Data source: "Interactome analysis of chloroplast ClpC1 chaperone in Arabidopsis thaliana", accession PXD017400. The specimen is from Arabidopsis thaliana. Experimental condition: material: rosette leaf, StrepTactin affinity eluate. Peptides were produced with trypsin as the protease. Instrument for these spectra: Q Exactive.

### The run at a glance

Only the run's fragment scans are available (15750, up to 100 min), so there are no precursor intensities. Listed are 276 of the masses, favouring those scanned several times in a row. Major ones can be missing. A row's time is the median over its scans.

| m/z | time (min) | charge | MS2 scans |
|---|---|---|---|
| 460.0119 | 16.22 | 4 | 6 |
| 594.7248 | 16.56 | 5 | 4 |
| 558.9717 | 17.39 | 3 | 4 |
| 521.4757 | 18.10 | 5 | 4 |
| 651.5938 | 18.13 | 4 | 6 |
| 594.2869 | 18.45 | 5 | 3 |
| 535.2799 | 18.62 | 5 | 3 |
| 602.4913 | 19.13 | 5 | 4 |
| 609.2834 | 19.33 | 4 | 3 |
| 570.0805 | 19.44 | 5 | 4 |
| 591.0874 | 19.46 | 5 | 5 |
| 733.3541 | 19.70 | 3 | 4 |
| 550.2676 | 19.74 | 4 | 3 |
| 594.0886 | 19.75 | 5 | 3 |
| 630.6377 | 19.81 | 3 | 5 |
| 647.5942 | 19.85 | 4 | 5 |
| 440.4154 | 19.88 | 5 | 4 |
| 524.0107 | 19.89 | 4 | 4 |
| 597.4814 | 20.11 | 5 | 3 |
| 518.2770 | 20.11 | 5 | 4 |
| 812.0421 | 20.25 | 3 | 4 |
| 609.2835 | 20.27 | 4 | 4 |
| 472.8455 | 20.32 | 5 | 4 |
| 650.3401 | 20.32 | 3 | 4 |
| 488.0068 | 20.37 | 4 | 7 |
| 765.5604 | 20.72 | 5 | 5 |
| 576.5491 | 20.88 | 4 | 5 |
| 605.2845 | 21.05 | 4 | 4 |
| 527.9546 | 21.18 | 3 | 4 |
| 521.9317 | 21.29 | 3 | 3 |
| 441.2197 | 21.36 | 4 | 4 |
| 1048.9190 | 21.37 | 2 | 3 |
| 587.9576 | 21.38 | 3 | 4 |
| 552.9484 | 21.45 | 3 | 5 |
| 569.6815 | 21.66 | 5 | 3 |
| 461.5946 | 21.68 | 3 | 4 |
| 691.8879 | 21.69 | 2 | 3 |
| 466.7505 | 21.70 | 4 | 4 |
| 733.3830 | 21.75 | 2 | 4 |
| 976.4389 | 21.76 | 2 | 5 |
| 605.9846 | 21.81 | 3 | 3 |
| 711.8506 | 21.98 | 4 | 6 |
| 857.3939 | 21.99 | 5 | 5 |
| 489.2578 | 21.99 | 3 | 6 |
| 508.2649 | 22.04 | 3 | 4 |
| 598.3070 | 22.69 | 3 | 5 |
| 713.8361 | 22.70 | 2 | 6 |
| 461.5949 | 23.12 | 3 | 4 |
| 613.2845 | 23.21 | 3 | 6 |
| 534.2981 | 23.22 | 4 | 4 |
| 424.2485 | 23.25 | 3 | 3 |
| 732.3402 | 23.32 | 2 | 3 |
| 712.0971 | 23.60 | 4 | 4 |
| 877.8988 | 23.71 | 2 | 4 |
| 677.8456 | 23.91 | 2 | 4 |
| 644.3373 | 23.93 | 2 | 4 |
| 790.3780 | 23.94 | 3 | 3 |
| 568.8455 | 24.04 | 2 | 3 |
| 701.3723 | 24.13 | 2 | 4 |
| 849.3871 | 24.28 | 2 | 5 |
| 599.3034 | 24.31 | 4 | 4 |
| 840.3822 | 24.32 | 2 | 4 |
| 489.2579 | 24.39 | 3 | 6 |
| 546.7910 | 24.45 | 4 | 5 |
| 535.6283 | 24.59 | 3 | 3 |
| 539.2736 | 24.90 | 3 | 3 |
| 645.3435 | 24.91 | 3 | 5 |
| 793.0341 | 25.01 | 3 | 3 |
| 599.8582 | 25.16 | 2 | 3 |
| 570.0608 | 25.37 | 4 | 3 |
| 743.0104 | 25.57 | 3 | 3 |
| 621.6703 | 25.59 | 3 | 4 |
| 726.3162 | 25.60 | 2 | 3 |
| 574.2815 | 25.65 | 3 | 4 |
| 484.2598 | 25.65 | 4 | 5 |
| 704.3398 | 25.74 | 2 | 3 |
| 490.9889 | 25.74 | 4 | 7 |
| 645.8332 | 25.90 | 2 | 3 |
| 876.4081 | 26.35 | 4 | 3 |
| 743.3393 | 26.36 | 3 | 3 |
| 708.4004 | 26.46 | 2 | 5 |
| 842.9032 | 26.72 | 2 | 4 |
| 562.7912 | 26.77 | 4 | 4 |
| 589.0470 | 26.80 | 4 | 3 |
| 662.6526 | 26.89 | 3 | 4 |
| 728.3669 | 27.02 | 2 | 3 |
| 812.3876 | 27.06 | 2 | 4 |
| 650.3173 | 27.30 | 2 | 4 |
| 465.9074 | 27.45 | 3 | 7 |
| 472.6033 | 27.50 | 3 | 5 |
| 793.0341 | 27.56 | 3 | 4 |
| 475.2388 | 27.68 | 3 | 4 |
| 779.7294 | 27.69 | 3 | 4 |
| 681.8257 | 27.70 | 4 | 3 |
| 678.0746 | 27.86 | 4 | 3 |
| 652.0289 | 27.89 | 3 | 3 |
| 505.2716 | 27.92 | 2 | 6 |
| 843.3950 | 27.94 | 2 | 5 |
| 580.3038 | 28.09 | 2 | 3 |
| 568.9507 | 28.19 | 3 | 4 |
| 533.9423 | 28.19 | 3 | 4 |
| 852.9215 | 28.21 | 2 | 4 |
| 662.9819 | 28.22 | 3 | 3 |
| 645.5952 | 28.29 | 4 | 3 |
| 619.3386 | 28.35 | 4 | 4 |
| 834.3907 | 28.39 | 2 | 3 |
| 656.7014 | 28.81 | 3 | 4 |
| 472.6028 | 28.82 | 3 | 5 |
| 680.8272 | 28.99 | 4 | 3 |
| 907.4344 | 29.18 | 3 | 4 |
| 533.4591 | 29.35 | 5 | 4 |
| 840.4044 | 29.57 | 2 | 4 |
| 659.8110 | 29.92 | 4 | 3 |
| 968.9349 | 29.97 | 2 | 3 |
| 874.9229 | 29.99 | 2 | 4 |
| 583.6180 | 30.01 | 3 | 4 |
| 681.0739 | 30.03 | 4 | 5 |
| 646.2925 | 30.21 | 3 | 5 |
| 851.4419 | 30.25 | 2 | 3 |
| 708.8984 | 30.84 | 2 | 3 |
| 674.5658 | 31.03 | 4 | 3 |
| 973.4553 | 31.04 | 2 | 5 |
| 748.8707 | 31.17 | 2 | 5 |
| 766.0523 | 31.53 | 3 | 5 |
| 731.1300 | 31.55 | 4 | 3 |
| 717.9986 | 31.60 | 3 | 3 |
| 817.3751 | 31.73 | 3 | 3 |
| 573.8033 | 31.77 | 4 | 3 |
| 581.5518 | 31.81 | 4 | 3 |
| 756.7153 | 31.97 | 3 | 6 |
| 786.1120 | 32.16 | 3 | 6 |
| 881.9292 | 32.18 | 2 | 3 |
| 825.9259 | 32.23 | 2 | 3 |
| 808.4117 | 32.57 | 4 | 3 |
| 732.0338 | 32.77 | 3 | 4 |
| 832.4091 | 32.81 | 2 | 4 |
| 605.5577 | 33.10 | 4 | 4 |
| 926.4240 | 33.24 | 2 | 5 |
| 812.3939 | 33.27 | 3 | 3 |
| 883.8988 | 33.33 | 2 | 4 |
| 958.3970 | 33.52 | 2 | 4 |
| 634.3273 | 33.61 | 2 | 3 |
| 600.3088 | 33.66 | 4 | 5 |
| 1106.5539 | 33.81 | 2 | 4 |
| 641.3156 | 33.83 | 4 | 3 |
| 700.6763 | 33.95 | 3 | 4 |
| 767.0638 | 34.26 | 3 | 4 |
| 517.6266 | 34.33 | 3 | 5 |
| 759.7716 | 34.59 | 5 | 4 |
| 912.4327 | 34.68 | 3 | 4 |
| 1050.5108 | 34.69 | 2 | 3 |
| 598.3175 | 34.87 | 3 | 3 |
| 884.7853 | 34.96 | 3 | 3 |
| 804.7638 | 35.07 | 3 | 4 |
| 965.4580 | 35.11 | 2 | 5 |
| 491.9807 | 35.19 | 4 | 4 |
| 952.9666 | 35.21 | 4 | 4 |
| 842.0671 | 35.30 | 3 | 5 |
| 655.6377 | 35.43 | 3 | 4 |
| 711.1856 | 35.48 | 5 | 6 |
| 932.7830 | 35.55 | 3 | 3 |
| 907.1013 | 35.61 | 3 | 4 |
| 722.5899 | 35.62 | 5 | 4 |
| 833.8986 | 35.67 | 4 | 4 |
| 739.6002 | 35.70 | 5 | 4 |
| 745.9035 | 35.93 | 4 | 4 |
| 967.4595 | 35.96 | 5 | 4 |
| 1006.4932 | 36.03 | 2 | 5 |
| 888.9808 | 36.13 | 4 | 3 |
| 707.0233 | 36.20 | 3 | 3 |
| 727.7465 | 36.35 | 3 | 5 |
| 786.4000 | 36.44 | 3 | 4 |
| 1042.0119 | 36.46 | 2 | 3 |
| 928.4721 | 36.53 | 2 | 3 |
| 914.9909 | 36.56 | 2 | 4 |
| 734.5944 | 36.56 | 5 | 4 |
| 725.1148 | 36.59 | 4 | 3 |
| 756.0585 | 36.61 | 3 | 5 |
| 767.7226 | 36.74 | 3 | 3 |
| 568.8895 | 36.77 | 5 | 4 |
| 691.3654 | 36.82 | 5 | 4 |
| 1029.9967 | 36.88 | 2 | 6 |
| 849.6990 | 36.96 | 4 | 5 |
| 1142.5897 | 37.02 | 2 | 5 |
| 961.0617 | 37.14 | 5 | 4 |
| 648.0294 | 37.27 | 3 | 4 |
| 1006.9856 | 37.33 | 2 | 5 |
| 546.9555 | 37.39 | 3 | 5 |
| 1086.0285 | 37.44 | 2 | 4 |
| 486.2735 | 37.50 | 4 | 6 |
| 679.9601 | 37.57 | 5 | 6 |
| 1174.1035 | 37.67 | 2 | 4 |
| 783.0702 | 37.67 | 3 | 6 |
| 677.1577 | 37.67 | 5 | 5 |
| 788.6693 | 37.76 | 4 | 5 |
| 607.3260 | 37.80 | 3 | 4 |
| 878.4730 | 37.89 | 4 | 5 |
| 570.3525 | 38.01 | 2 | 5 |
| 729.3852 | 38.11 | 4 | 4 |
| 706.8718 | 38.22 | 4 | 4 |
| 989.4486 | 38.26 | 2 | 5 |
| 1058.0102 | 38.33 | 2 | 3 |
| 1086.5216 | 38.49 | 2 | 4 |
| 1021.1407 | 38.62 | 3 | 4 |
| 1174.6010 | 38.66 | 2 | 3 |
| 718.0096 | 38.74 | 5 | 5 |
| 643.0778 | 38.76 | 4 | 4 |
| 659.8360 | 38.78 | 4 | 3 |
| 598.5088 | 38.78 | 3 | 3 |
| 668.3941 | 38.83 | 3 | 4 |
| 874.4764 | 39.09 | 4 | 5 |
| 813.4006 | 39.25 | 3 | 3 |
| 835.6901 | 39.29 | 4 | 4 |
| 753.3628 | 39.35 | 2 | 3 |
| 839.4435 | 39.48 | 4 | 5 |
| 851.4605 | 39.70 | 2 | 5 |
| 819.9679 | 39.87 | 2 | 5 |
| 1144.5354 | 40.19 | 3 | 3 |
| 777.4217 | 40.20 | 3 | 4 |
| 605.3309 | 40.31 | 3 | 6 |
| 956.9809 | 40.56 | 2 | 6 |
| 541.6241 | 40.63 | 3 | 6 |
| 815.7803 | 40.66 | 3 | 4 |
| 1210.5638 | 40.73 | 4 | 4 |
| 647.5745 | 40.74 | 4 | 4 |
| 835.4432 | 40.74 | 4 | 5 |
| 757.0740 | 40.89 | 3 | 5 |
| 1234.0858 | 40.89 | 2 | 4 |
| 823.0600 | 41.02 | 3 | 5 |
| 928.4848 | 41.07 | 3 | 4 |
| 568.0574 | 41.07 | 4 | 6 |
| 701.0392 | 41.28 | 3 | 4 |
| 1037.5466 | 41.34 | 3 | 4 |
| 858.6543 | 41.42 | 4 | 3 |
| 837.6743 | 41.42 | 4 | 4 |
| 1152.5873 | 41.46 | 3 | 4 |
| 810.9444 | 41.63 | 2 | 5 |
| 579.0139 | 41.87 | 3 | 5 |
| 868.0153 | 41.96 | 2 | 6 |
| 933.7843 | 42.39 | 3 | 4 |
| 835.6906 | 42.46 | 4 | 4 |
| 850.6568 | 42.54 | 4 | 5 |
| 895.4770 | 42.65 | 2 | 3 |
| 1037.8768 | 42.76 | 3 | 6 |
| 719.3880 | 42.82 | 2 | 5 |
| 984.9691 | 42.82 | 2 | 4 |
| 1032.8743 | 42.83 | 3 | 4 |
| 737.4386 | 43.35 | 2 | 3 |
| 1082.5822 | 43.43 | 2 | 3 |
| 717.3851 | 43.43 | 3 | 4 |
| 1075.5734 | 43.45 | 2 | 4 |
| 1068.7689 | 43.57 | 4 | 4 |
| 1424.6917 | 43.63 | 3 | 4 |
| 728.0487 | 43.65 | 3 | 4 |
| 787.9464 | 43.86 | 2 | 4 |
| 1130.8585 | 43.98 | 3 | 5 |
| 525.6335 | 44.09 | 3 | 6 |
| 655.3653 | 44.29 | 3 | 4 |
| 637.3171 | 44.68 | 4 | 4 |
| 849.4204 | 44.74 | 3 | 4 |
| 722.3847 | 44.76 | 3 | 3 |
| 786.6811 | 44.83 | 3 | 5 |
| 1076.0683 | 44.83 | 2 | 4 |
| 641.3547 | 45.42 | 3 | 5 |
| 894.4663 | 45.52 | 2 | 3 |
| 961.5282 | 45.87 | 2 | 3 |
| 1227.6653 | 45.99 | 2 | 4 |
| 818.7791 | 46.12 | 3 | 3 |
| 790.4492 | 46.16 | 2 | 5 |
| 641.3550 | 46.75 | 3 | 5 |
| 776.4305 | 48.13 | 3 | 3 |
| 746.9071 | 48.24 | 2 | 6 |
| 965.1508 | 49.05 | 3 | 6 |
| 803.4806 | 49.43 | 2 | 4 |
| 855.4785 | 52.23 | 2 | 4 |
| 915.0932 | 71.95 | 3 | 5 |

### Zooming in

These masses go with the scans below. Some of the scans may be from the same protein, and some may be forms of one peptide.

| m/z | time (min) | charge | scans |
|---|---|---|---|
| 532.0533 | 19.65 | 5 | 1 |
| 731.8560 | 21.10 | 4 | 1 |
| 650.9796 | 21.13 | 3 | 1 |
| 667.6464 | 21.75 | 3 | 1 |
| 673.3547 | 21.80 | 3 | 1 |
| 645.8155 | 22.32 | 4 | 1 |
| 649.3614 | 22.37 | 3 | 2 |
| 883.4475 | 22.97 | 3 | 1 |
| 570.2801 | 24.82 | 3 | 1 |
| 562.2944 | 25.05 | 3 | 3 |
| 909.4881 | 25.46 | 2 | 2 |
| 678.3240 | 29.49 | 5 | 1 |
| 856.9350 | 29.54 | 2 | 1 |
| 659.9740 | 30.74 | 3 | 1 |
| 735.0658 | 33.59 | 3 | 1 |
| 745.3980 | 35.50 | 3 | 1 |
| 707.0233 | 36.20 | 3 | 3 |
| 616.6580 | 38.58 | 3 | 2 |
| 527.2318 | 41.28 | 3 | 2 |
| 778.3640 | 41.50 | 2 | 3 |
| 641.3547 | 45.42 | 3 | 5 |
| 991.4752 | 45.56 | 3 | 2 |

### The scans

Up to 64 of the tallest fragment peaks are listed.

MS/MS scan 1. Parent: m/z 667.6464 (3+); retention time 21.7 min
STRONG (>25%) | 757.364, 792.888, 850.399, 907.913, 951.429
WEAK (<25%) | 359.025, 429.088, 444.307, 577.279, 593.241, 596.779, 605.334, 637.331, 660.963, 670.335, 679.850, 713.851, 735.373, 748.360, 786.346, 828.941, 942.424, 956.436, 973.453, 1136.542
Candidate: VSDDASSSVYTNSEDRLR, probability 0.99
Fragment ions: 444.31 [y3], 577.28 [y9++], 670.34 [y11++], 713.85 [y12++], 757.36 [y13++], 792.89 [y14++], 850.40 [y15++], 907.91 [y16++], 951.43 [y17++], 1136.54 [y9-NH3], 748.36 [y13-H2O++], 942.42 [y17-H2O++]

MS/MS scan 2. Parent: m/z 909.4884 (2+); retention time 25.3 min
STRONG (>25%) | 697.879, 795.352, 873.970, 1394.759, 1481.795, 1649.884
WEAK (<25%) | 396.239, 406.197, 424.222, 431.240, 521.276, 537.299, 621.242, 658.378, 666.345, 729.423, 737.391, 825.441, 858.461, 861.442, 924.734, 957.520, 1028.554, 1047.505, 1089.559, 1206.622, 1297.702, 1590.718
Candidate: APPASPPTAAVEAPVSVEK, probability 0.99
Fragment ions: 658.38 [y6], 729.42 [y7], 858.46 [y8], 957.52 [y9], 1028.55 [y10], 1297.70 [y13], 1394.76 [y14], 697.88 [y14++], 1481.80 [y15], 1649.88 [y17], 825.44 [y17++], 873.97 [y18++], 424.22 [b5], 521.28 [b6], 861.44 [b10], 1089.56 [b12]

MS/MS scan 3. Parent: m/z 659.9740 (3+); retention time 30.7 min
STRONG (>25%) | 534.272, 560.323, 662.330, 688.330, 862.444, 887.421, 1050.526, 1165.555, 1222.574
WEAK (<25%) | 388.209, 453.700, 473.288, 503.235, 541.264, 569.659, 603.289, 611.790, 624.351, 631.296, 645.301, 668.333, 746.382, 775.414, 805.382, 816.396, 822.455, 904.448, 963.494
Candidate: VC[Carbamidomethyl]IEKWFSDGHNTC[Carbamidomethyl]PK, probability 0.80
Fragment ions: 963.49 [b7], 1050.53 [b8], 1165.56 [b9], 1222.57 [b10], 611.79 [b10++]

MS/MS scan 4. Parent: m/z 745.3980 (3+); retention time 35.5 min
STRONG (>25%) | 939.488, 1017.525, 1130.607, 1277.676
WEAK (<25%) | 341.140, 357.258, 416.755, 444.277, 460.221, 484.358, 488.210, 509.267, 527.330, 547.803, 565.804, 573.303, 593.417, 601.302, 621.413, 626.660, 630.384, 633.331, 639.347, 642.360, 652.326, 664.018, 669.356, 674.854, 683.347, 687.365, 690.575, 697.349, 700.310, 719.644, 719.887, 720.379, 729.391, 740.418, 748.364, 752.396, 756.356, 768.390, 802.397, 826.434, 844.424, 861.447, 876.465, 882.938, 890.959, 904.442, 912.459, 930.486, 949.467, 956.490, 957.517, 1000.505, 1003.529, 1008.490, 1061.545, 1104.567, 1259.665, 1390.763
Candidate: DLKPENFLFLSKDENSPLK, probability 0.99
Fragment ions: 444.28 [y4], 687.37 [y6], 802.40 [y7], 930.49 [y8], 1017.53 [y9], 509.27 [y9++], 1130.61 [y10], 565.80 [y10++], 1277.68 [y11], 639.35 [y11++], 1390.76 [y12], 826.43 [y14++], 890.96 [y15++], 939.49 [y16++], 626.66 [y16+++], 1003.53 [y17++], 697.35 [b6], 844.42 [b7], 957.52 [b8], 1104.57 [b9], 669.36 [y6-H2O], 1000.51 [y9-NH3], 1259.67 [y11-H2O], 601.30 [int PENFL], 748.36 [int PENFLF]

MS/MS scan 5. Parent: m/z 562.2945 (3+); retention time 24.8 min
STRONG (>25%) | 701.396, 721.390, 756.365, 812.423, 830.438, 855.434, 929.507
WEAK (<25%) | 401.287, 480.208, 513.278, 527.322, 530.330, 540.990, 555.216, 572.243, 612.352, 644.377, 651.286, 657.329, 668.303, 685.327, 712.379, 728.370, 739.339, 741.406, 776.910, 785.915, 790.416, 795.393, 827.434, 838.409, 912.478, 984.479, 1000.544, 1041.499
Candidate: NEGRDLAVEGNEIIR, probability 0.99
Fragment ions: 401.29 [y3], 530.33 [y4], 644.38 [y5], 701.40 [y6], 830.44 [y7], 929.51 [y8], 1000.54 [y9], 721.39 [y13++], 785.92 [y14++], 572.24 [b5], 685.33 [b6], 756.37 [b7], 855.43 [b8], 984.48 [b9], 1041.50 [b10], 812.42 [y7-H2O], 912.48 [y8-NH3], 776.91 [y14-H2O++], 555.22 [b5-NH3], 668.30 [b6-NH3], 739.34 [b7-NH3], 838.41 [b8-NH3], 657.33 [a6], 728.37 [a7], 827.43 [a8]

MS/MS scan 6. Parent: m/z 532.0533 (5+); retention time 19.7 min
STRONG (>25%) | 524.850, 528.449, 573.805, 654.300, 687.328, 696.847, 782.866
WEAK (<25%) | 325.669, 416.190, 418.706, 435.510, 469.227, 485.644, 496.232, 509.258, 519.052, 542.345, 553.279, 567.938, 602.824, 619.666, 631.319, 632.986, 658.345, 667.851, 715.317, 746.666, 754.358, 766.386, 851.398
Candidate: SRDHTVSATHGDMDQNTRDIIMR, probability 0.90
Fragment ions: 573.81 [y9++], 631.32 [y10++], 696.85 [y11++], 754.36 [y12++], 782.87 [y13++], 851.40 [y14++], 567.94 [y14+++], 654.30 [y17+++], 687.33 [y18+++], 496.23 [b4], 746.67 [b20+++], 418.71 [b8-H2O++], 469.23 [b9-H2O++], 528.45 [parent-H2O^5]

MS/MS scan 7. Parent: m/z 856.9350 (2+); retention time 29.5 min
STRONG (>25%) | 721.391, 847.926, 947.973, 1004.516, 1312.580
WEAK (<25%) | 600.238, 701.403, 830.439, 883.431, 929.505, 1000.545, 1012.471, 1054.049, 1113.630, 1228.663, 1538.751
Against scan 5, the neutral mass is about 27.99 Da heavier. Shared peaks include that scan's y6, y7, y8, y9 and y13++. Moved by the same mass: scan 5's b5 to 600.24, b8 to 883.43, b9 to 1012.47.
Candidate: [Formyl]-NEGRDLAVEGNEIIR, probability 0.85
Fragment ions: 701.40 [y6], 830.44 [y7], 929.51 [y8], 1000.55 [y9], 1113.63 [y10], 1228.66 [y11], 721.39 [y13++], 600.24 [b5], 883.43 [b8], 1012.47 [b9], 1312.58 [b12], 1538.75 [b14], 847.93 [parent-H2O++]

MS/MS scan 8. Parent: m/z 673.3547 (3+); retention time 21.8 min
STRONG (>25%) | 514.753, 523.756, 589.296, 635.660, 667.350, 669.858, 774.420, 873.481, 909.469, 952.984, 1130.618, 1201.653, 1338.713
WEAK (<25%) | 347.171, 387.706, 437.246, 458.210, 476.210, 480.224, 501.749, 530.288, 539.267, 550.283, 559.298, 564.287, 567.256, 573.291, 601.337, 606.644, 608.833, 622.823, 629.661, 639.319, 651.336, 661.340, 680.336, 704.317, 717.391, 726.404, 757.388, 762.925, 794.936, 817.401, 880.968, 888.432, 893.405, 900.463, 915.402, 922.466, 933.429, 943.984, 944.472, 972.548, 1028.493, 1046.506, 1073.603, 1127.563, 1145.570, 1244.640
Candidate: LSGGDHIHAGTVVGKLEGDR, probability 0.99
Fragment ions: 347.17 [y3], 476.21 [y4], 589.30 [y5], 717.39 [y6], 774.42 [y7], 387.71 [y7++], 873.48 [y8], 437.25 [y8++], 972.55 [y9], 1073.60 [y10], 1130.62 [y11], 1201.65 [y12], 601.34 [y12++], 1338.71 [y13], 669.86 [y13++], 726.40 [y14++], 794.94 [y15++], 880.97 [y17++], 909.47 [y18++], 606.64 [y18+++], 952.98 [y19++], 635.66 [y19+++], 567.26 [b6], 680.34 [b7], 817.40 [b8], 888.43 [b9], 1046.51 [b11], 523.76 [b11++], 1145.57 [b12], 573.29 [b12++], 1244.64 [b13], 622.82 [b13++], 651.34 [b14++], 922.47 [b19++], 757.39 [y7-NH3], 661.34 [y13-NH3++], 900.46 [y18-H2O++], 943.98 [y19-H2O++], 944.47 [y19-NH3++], 1028.49 [b11-H2O], 514.75 [b11-H2O++], 1127.56 [b12-H2O], 564.29 [b12-H2O++], 762.93 [b16-H2O++], 667.35 [parent-H2O+++]

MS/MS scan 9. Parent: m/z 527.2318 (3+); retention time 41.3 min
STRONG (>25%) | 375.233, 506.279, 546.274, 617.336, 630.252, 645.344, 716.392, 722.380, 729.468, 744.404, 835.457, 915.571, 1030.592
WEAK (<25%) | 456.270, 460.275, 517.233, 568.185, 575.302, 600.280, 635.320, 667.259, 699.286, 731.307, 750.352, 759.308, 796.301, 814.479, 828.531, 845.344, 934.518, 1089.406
Candidate: MFVLDEADEMLSR and an aluminium ion in place of three protons (+23.958 Da), position not fixed by the fragments, probability 0.90
Fragment ions: 375.23 [y3], 506.28 [y4], 635.32 [y5], 750.35 [y6], 1089.41 [y9], 630.25 [b5], 759.31 [b6], 731.31 [a6]

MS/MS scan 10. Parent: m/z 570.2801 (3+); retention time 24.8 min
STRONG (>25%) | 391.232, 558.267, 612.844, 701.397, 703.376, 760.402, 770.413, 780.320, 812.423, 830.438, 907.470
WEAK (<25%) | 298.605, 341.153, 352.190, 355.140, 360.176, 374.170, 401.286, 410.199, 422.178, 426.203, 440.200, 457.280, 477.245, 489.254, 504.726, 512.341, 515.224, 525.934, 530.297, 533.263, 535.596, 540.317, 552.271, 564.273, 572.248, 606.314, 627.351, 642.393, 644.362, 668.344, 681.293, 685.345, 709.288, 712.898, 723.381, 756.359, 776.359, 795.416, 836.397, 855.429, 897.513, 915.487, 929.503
Against scan 5, this peptide measures about 23.96 Da heavier. The peaks in common include that scan's y3, y5, y6, y7 and y8. Shifted by that mass: that scan's b6 to 709.29, b7 to 780.32.
Candidate: NEGRDLAVEGNEIIR and an aluminium ion in place of three protons (+23.958 Da), position not fixed by the fragments, probability 0.90
Fragment ions: 401.29 [y3], 644.36 [y5], 701.40 [y6], 830.44 [y7], 929.50 [y8], 298.61 [b5++], 709.29 [b6], 355.14 [b6++], 780.32 [b7], 440.20 [b8++], 504.73 [b9++], 627.35 [y5-NH3], 812.42 [y7-H2O], 606.31 [y11-NH3++], 681.29 [a6], 564.27 [parent-H2O+++]

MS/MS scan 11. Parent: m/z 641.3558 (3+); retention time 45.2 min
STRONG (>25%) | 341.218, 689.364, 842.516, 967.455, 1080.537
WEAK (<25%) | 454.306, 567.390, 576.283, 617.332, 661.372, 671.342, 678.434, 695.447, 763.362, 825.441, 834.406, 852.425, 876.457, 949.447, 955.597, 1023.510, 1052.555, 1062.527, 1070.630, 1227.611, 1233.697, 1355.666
Candidate: GFKDQIYDIFQLLPPK, probability 0.99
Fragment ions: 341.22 [y3], 454.31 [y4], 567.39 [y5], 695.45 [y6], 842.52 [y7], 955.60 [y8], 1070.63 [y9], 1233.70 [y10], 576.28 [b5], 689.36 [b6], 852.43 [b7], 967.46 [b8], 1080.54 [b9], 1227.61 [b10], 1355.67 [b11], 834.41 [b7-H2O], 949.45 [b8-H2O], 1062.53 [b9-H2O], 661.37 [a6]

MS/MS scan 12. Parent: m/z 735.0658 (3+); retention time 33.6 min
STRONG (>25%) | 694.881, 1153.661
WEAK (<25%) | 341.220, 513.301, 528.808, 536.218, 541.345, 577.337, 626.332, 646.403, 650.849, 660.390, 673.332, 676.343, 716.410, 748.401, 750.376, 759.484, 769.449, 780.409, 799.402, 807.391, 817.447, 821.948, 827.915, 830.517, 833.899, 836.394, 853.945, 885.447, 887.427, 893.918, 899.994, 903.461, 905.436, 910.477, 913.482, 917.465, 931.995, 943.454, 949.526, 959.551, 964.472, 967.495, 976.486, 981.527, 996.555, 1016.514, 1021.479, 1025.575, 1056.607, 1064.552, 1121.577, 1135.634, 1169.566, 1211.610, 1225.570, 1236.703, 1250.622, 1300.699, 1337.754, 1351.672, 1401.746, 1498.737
Candidate: IQVGVFSATM[Oxidation]PPEALEITRK, probability 0.99
Fragment ions: 759.48 [y6], 830.52 [y7], 959.55 [y8], 1056.61 [y9], 528.81 [y9++], 1153.66 [y10], 577.34 [y10++], 1300.70 [y11], 650.85 [y11++], 1401.75 [y12], 780.41 [y14++], 853.95 [y15++], 932.00 [y17++], 981.53 [y18++], 341.22 [b3], 1135.63 [y10-H2O], 1236.70 [y11-CH4SO], 1337.75 [y12-CH4SO], 821.95 [y15-CH4SO++], 899.99 [y17-CH4SO++], 949.53 [y18-CH4SO++]

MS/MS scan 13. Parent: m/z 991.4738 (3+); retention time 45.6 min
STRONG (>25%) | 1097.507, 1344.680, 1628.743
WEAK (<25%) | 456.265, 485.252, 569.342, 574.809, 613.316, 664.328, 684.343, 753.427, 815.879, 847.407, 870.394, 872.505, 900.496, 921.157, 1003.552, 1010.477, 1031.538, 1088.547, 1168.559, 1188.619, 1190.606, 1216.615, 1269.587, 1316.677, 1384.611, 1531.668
Candidate: DALRLPSFMGQQPFDTASYYAQFYR, probability 0.99
Fragment ions: 485.25 [y3], 613.32 [y4], 684.34 [y5], 847.41 [y6], 1010.48 [y7], 1097.51 [y8], 1168.56 [y9], 1269.59 [y10], 1384.61 [y11], 1531.67 [y12], 1628.74 [y13], 456.27 [b4], 569.34 [b5], 753.43 [b7], 900.50 [b8], 1031.54 [b9], 1088.55 [b10], 1216.62 [b11], 1344.68 [b12], 870.39 [y14-NH3++], 664.33 [b12-NH3++], 872.51 [a8], 1188.62 [a11], 1316.68 [a12]

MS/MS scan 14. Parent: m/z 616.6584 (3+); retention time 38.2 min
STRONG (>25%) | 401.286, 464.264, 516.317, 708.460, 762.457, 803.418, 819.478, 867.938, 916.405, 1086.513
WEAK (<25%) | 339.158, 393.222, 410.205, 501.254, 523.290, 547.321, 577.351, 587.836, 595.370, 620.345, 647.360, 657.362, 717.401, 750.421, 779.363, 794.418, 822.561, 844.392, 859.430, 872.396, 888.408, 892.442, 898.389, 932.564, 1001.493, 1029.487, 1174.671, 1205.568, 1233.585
Candidate: LEGDRES[Formyl]TLGFVDLLR, probability 0.50 / LEGDREST[Formyl]LGFVDLLR, probability 0.35
Fragment ions, taking the likeliest candidate: 401.29 [y3], 516.32 [y4], 762.46 [y6], 819.48 [y7], 932.56 [y8], 717.40 [y12++], 803.42 [y14++], 867.94 [y15++], 916.41 [b8], 1029.49 [b9], 1086.51 [b10], 1233.59 [b11], 794.42 [y14-H2O++], 859.43 [y15-NH3++], 898.39 [b8-H2O], 888.41 [a8], 1001.49 [a9]

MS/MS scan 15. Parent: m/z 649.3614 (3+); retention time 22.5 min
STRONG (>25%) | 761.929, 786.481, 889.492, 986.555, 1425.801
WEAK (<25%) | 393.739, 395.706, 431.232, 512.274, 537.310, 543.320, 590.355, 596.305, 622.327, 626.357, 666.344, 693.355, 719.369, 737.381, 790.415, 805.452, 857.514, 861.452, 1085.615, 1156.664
Against scan 2, this peptide measures about 128.10 Da heavier. The peaks in common include that scan's b10. Moved by the same mass: scan 2's y6 to 786.48 (y7 here), y7 to 857.51 (y8 here), y8 to 986.56 (y9 here), y9 to 1085.62 (y10 here), y10 to 1156.66 (y11 here).
Candidate: APPASPPTAAVEAPVSVEKK, probability 0.99
Fragment ions: 590.36 [y5], 786.48 [y7], 393.74 [y7++], 857.51 [y8], 986.56 [y9], 1085.62 [y10], 543.32 [y10++], 1156.66 [y11], 1425.80 [y14], 761.93 [y15++], 805.45 [y16++], 889.49 [y18++], 719.37 [b8], 790.42 [b9], 861.45 [b10], 512.27 [int PVSVE], 537.31 [int PPTAAV]

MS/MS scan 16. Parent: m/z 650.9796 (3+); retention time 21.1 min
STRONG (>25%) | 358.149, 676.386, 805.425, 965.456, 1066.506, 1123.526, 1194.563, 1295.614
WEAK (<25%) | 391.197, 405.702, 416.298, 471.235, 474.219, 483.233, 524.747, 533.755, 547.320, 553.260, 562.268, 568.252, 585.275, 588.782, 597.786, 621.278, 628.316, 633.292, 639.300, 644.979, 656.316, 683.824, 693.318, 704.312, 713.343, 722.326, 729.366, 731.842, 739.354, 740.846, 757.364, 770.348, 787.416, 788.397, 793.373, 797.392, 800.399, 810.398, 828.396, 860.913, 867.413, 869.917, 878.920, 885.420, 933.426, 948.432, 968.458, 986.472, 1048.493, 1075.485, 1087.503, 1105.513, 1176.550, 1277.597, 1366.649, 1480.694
Candidate: GHYLNATAGTC[Carbamidomethyl]EEMIKR, probability 0.50 / GHYLNATAGTC[Carbamidomethyl]EEMLKR, probability 0.50
Fragment ions, taking the likeliest candidate: 416.30 [y3], 676.39 [y5], 805.43 [y6], 965.46 [y7], 483.23 [y7++], 1066.51 [y8], 533.76 [y8++], 1123.53 [y9], 562.27 [y9++], 1194.56 [y10], 597.79 [y10++], 1295.61 [y11], 1366.65 [y12], 683.82 [y12++], 1480.69 [y13], 740.85 [y13++], 797.39 [y14++], 878.92 [y15++], 358.15 [b3], 471.24 [b4], 585.28 [b5], 656.32 [b6], 757.36 [b7], 828.40 [b8], 885.42 [b9], 986.47 [b10], 787.42 [y6-H2O], 788.40 [y6-NH3], 948.43 [y7-NH3], 1048.49 [y8-H2O], 524.75 [y8-H2O++], 1105.51 [y9-H2O], 553.26 [y9-H2O++], 1176.55 [y10-H2O], 588.78 [y10-H2O++], 1277.60 [y11-H2O], 731.84 [y13-H2O++], 869.92 [y15-H2O++], 568.25 [b5-NH3], 739.35 [b7-H2O], 810.40 [b8-H2O], 405.70 [b8-H2O++], 867.41 [b9-H2O], 968.46 [b10-H2O], 729.37 [a7], 644.98 [parent-H2O+++], 391.20 [int YLN]

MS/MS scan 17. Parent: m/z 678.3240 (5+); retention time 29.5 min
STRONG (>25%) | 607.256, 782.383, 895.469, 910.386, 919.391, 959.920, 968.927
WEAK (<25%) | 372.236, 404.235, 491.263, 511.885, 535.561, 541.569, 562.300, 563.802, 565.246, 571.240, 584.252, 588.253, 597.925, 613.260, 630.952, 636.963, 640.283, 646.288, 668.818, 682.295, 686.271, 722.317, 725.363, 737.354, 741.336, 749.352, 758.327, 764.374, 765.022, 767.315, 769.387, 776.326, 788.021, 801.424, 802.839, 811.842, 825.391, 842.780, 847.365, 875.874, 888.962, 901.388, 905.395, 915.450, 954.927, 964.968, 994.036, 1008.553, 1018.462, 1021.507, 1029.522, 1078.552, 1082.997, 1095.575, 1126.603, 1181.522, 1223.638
Candidate: SPRDDDGHGTHTSSTAAGSVVEGASLLGYASGTAR, probability 0.99
Fragment ions: 491.26 [y5], 562.30 [y6], 725.36 [y7], 782.38 [y8], 895.47 [y9], 1008.55 [y10], 1095.58 [y11], 1223.64 [y13], 571.24 [b5], 686.27 [b6], 588.25 [b11++], 682.30 [b13++], 776.33 [b15++], 811.84 [b16++], 541.57 [b16+++], 847.37 [b17++], 565.25 [b17+++], 875.87 [b18++], 584.25 [b18+++], 919.39 [b19++], 613.26 [b19+++], 968.93 [b20++], 646.29 [b20+++], 1018.46 [b21++], 1083.00 [b22++], 722.32 [b22+++], 741.34 [b23+++], 765.02 [b24+++], 764.37 [y8-H2O], 1078.55 [y11-NH3], 767.32 [b15-H2O++], 802.84 [b16-H2O++], 910.39 [b19-H2O++], 959.92 [b20-H2O++], 1181.52 [b25-H2O++]

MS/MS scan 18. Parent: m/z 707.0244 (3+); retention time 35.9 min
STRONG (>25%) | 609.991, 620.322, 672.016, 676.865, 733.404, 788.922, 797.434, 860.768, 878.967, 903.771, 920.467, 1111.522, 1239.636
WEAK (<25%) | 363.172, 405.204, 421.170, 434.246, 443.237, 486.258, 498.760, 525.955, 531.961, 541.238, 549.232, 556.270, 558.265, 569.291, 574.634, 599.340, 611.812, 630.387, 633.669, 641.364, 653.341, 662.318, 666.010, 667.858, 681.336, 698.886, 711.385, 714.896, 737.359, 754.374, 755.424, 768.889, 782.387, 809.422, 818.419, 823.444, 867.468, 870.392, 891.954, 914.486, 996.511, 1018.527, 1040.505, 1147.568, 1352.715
Candidate: unidentified

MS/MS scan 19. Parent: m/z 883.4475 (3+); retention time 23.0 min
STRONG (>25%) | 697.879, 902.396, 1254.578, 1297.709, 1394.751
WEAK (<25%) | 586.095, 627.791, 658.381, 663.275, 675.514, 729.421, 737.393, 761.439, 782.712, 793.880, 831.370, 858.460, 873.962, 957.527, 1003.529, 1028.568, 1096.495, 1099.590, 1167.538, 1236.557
Against scan 2, the neutral mass is about 830.36 Da heavier. Shared peaks include scan 2's y7, y8, y9, y10, y13, y14, y14++ and y18++. Shifted by that mass: that scan's b5 to 1254.58 (b16 here).
Candidate: ASGGGGGGDSKAPPASPPTAAVEAPVSVEK, probability 0.90
Fragment ions: 658.38 [y6], 729.42 [y7], 858.46 [y8], 957.53 [y9], 1028.57 [y10], 1099.59 [y11], 1297.71 [y13], 1394.75 [y14], 697.88 [y14++], 873.96 [y18++], 831.37 [b11], 902.40 [b12], 1096.50 [b14], 1167.54 [b15], 1254.58 [b16], 627.79 [b16++], 1236.56 [b16-H2O]

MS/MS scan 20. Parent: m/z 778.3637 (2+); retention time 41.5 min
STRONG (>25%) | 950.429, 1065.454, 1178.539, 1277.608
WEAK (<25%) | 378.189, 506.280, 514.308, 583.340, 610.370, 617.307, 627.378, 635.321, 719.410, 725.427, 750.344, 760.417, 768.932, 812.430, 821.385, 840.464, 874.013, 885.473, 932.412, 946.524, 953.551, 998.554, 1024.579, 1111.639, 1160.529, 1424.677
Compared with scan 9, the neutral mass is about 23.96 Da lighter. Shared peaks include that scan's y4, y5 and y6. Shifted by that mass: scan 9's y9 to 1065.45.
Candidate: MFVLDEADEMLSR, probability 0.99
Fragment ions: 506.28 [y4], 635.32 [y5], 750.34 [y6], 821.39 [y7], 950.43 [y8], 1065.45 [y9], 1178.54 [y10], 1277.61 [y11], 1424.68 [y12], 378.19 [b3], 617.31 [y5-H2O], 932.41 [y8-H2O], 1160.53 [y10-H2O]

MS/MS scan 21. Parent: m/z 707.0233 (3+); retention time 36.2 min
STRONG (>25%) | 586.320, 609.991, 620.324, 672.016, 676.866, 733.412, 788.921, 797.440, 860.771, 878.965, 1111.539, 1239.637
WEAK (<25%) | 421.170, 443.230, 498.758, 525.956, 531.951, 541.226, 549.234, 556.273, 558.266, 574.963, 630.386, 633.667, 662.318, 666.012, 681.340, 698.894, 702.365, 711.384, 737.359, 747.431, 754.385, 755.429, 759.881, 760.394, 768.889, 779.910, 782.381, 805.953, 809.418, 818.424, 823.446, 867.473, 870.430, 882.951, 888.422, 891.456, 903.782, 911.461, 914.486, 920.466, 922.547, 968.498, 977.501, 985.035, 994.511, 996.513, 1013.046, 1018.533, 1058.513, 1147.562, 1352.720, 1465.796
Candidate: no reliable match

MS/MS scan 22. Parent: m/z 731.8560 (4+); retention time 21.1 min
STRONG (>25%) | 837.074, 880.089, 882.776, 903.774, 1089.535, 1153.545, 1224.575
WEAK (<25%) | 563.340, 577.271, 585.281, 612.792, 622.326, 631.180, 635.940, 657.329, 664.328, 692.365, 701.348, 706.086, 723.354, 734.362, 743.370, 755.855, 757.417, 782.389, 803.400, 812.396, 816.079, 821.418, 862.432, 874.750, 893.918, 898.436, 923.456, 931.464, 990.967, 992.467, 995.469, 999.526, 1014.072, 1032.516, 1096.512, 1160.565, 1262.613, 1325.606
Candidate: SQAETGEIKGHYLNATAGTC[Propionamide]EEM[Oxidation]IKR, probability 0.45 / SQAETGEIKGHYLNATAGTC[Propionamide]EEM[Oxidation]LKR, probability 0.45
Fragment ions, taking the likeliest candidate: 563.34 [y4], 692.37 [y5], 821.42 [y6], 995.47 [y7], 1096.51 [y8], 1153.55 [y9], 577.27 [y9++], 1224.58 [y10], 612.79 [y10++], 1325.61 [y11], 755.86 [y13++], 812.40 [y14++], 893.92 [y15++], 990.97 [y17++], 803.40 [y21+++], 837.07 [y22+++], 880.09 [y23+++], 903.77 [y24+++], 757.42 [y6-CH4SO], 931.46 [y7-CH4SO], 1032.52 [y8-CH4SO], 1089.54 [y9-CH4SO]

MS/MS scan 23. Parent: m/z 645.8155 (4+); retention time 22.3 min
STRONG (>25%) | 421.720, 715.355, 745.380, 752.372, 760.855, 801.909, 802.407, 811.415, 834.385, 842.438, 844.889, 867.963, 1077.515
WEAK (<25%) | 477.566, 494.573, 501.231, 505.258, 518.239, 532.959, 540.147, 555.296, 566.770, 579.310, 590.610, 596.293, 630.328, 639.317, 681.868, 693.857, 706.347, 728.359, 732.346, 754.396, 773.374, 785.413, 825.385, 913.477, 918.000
Candidate: KKYGQDATNVGDEGGFAPNIQENK, probability 0.90
Fragment ions: 745.38 [y6], 842.44 [y7], 421.72 [y7++], 913.48 [y8], 844.89 [y16++], 639.32 [b12++], 732.35 [b14++], 760.86 [b15++], 834.39 [b16++], 501.23 [y4-NH3], 728.36 [y6-NH3], 825.39 [b16-H2O++]

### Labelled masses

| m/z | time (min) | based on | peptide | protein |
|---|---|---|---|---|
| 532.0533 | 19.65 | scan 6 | SRDHTVSATHGDMDQNTRDIIMR | TIF4A-2 (or a close relative) |
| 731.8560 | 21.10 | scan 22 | SQAETGEIKGHYLNATAGTC[Propionamide]EEM[Oxidation]IKR (I or L uncertain) | rbcL |
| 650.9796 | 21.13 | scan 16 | GHYLNATAGTC[Carbamidomethyl]EEMIKR (I or L uncertain) | rbcL (or a close relative) |
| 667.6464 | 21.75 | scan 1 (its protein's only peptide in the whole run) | VSDDASSSVYTNSEDRLR | UGT71B1 (rests on one peptide) |
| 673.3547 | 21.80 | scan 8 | LSGGDHIHAGTVVGKLEGDR | rbcL |
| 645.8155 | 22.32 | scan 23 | KKYGQDATNVGDEGGFAPNIQENK | ENO2 |
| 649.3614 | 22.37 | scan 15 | APPASPPTAAVEAPVSVEKK | EMB3003 |
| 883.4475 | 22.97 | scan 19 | ASGGGGGGDSKAPPASPPTAAVEAPVSVEK | EMB3003 |
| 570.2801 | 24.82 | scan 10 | NEGRDLAVEGNEIIR plus an aluminium ion in place of three protons (+23.958 Da), site not determined | rbcL |
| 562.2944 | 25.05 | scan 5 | NEGRDLAVEGNEIIR | rbcL |
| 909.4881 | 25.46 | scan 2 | APPASPPTAAVEAPVSVEK | EMB3003 |
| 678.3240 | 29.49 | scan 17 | SPRDDDGHGTHTSSTAAGSVVEGASLLGYASGTAR | SBT1.7 |
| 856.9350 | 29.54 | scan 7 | [Formyl]-NEGRDLAVEGNEIIR | rbcL |
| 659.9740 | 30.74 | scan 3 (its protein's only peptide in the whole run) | VC[Carbamidomethyl]IEKWFSDGHNTC[Carbamidomethyl]PK (uncertain) | PUB7, if the peptide is right (rests on one peptide) |
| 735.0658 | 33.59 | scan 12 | IQVGVFSATM[Oxidation]PPEALEITRK | TIF4A-2 (or a close relative) |
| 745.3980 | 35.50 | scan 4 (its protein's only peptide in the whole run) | DLKPENFLFLSKDENSPLK | CPK3 (rests on one peptide) |
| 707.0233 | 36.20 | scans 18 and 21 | unknown | - |
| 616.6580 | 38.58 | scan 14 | LEGDRES[Formyl]TLGFVDLLR (site uncertain) | rbcL |
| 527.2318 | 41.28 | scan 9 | MFVLDEADEMLSR, carrying an aluminium ion in place of three protons (+23.958 Da) at an undetermined site | TIF4A-2 (or a close relative) |
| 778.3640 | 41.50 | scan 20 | MFVLDEADEMLSR | TIF4A-2 (or a close relative) |
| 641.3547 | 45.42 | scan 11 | GFKDQIYDIFQLLPPK | TIF4A-2 (or a close relative) |
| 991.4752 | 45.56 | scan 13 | DALRLPSFMGQQPFDTASYYAQFYR | Flocculation protein (DUF1296) (Q0WUY5) |

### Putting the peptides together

- Scans 2, 15 and 19: 3 peptides of Dihydrolipoyllysine-residue acetyltransferase component 5 of pyruvate dehydrogenase complex, chloroplastic (EMB3003, Q9C8P0). These scans cover residues 127-157 of its 465 residues.
- Scans 5, 7, 8, 10, 14, 16 and 22: 5 peptides of Ribulose bisphosphate carboxylase large chain (rbcL, O03042). These scans cover residues 228-253, 320-350 and 432-446 of its 479 residues. 1 of the peptides could also come from a close relative.
- Scans 6, 9, 11, 12 and 20: 4 peptides of Eukaryotic initiation factor 4A-2 (TIF4A-2, P41377). These scans cover residues 184-232 and 300-322 of its 412 residues. Each could also come from a close relative.